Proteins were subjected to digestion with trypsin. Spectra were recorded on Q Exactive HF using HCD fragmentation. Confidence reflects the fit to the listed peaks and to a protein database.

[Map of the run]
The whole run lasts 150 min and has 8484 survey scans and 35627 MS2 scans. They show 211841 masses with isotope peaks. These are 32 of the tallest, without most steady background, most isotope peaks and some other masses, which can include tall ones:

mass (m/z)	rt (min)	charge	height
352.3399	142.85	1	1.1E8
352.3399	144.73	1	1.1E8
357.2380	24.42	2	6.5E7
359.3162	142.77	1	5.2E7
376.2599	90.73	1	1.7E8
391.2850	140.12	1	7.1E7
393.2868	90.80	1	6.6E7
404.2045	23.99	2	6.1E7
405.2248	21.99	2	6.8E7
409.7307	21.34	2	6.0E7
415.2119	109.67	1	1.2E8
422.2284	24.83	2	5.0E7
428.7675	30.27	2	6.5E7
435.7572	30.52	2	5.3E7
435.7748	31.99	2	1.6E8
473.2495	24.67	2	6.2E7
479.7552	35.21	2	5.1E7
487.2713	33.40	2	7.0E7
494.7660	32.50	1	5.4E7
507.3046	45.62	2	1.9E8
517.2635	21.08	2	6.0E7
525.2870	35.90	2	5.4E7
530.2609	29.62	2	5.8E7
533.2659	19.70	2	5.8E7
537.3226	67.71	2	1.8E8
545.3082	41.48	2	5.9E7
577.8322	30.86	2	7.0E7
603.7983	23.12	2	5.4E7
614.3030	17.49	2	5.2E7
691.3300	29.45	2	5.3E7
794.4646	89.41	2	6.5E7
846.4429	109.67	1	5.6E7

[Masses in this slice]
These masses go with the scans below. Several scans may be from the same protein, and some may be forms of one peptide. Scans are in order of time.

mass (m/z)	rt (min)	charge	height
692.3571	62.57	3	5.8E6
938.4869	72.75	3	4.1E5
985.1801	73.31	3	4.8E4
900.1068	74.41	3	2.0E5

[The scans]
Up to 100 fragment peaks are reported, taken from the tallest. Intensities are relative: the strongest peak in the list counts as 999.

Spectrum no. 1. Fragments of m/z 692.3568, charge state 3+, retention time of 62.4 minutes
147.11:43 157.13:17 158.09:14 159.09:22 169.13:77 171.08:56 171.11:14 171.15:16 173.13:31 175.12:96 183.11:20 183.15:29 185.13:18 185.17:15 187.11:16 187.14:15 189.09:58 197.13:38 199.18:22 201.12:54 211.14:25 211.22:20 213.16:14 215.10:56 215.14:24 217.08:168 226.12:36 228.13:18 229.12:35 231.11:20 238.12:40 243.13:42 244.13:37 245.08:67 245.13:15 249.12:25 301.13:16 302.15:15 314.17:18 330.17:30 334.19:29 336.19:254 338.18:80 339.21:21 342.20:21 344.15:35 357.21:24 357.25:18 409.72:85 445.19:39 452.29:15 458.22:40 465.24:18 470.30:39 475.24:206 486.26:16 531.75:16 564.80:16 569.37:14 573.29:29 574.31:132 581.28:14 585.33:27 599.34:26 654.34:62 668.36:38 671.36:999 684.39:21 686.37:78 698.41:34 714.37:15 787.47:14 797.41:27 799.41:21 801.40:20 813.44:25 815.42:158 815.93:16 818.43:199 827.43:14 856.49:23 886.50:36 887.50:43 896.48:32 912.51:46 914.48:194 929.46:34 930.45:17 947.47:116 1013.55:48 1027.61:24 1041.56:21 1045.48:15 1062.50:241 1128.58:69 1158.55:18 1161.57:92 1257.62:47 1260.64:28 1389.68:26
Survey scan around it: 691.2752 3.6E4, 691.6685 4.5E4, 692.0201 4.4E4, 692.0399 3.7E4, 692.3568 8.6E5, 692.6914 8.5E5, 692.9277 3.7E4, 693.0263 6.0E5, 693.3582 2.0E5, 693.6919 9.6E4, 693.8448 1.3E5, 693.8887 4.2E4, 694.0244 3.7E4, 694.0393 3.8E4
Proposed peptides: no peptide assigned

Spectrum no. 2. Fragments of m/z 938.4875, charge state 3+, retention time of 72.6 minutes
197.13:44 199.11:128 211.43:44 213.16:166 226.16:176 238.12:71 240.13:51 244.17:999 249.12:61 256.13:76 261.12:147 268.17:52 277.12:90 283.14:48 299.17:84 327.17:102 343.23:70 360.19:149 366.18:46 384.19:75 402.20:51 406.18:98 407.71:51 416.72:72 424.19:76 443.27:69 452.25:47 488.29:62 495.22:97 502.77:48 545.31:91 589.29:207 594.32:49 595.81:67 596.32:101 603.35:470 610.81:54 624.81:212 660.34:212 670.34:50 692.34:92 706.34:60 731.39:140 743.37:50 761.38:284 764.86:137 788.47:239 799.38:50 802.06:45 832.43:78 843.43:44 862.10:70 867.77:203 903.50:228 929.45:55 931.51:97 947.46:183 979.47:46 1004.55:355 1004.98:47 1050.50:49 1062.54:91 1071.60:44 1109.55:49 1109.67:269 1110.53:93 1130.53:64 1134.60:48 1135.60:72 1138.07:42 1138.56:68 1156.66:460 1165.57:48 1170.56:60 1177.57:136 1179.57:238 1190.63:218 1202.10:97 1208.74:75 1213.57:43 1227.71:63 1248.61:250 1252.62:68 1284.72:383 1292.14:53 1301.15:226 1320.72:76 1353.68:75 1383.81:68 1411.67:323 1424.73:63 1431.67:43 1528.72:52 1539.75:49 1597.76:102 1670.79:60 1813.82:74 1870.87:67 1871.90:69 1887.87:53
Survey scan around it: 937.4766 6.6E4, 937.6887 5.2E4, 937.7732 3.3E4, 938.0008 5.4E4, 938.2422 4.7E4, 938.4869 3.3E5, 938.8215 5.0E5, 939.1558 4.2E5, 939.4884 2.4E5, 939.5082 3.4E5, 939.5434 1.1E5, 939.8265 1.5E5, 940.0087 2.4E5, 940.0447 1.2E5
Proposed peptides:
* IVVAMAKESVN(deam)AAFEM(ox)TLTEGSKLEK - 40%
* IVVAMAKESVNAAFEM(ox)TLTEGSKLEK as its M+1 isotope - 15%
Deamidation and a 13C precursor both add about 1 Da.
Peak assignments for the leading candidate:
1004.55 → y9+
502.77 → y9++
1252.62 → y11+
1528.72 → y13+
764.86 → y13++
1670.79 → y15+
1301.15 → y24++
213.16 → b2+
1292.14 → y24-H2O++

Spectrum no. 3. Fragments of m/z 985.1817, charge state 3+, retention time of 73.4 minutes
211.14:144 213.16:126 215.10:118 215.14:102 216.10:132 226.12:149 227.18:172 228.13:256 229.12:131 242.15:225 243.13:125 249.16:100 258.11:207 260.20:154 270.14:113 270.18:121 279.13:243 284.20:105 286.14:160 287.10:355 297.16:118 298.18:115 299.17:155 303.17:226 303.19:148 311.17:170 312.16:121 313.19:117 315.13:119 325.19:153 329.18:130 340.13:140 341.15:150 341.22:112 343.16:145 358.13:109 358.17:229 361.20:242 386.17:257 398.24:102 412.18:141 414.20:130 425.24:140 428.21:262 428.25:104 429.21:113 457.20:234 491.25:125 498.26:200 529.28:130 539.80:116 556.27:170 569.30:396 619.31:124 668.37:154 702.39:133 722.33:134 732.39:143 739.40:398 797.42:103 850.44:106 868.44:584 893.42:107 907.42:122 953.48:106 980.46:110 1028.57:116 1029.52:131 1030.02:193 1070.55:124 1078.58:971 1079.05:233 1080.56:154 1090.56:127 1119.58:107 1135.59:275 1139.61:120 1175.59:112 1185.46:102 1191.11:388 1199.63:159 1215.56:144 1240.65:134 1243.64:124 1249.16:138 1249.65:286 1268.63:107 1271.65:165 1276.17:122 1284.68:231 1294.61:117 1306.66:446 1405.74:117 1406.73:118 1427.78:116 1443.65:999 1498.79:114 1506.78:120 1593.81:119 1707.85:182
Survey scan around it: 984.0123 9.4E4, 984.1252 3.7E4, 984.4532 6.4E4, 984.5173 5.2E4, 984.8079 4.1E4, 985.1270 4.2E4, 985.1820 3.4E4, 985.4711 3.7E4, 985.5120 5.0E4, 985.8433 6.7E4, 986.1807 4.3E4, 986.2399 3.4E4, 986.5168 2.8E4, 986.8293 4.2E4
Proposed peptides:
* INQTKGLVPEC(cam)LNTLC(cam)SPMHSRLQR as its M+1 isotope - 65%
Peak assignments:
303.17 → y2+
556.27 → y9++
1271.65 → y10+
228.13 → b2+
1080.56 → b10+
1240.65 → b11+
1079.05 → b19++
1191.11 → b21++
286.14 → y2-NH3+
1090.56 → y18-H2O++
1175.59 → y20-H2O++
668.37 → b12-H2O++
1070.55 → b19-NH3++

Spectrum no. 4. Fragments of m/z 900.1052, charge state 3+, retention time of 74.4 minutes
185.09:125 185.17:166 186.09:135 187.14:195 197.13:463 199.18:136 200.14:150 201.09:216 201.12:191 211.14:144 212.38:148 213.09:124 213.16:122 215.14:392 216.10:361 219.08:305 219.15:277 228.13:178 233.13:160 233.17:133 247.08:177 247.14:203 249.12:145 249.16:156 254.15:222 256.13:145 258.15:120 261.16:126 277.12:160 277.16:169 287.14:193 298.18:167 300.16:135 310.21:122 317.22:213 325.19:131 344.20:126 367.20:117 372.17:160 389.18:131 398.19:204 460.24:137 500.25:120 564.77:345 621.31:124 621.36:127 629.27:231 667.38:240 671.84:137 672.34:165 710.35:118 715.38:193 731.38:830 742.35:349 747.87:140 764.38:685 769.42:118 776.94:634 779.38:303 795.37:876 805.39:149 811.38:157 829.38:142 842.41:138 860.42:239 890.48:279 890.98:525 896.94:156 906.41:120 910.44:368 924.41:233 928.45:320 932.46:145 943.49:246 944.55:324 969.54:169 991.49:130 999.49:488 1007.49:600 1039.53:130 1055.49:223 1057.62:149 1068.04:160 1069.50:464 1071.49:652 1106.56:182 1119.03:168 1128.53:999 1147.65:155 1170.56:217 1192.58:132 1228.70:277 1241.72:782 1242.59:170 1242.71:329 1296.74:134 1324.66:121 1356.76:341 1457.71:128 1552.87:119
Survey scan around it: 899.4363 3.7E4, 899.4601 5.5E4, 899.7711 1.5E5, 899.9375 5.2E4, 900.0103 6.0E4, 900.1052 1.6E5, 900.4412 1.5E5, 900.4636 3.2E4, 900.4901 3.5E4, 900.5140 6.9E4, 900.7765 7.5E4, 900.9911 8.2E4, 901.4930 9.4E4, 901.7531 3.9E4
Proposed peptides:
* IAELM(ox)PGASGAEVKGVC(cam)TEAGMYALR as its M+1 isotope - 65%
* TIDLTQNPFGNLGHTTGGLGDHAM(ox)SK - 10%
The evidence is split between these peptides.
Peak assignments for the leading candidate:
710.35 → y6+
910.44 → y8+
842.41 → y15++
906.41 → y17++
1192.58 → y23++
795.37 → y23+++
943.49 → b10+
1242.59 → b13+
764.38 → y7-NH3+

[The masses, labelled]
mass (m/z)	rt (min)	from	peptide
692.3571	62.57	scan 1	not assigned
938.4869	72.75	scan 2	IVVAMAKESVN(deam)AAFEM(ox)TLTEGSKLEK (only a guess)
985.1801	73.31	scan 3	INQTKGLVPEC(cam)LNTLC(cam)SPMHSRLQR as its M+1 isotope (uncertain)
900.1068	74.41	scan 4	IAELM(ox)PGASGAEVKGVC(cam)TEAGMYALR as its M+1 isotope (uncertain)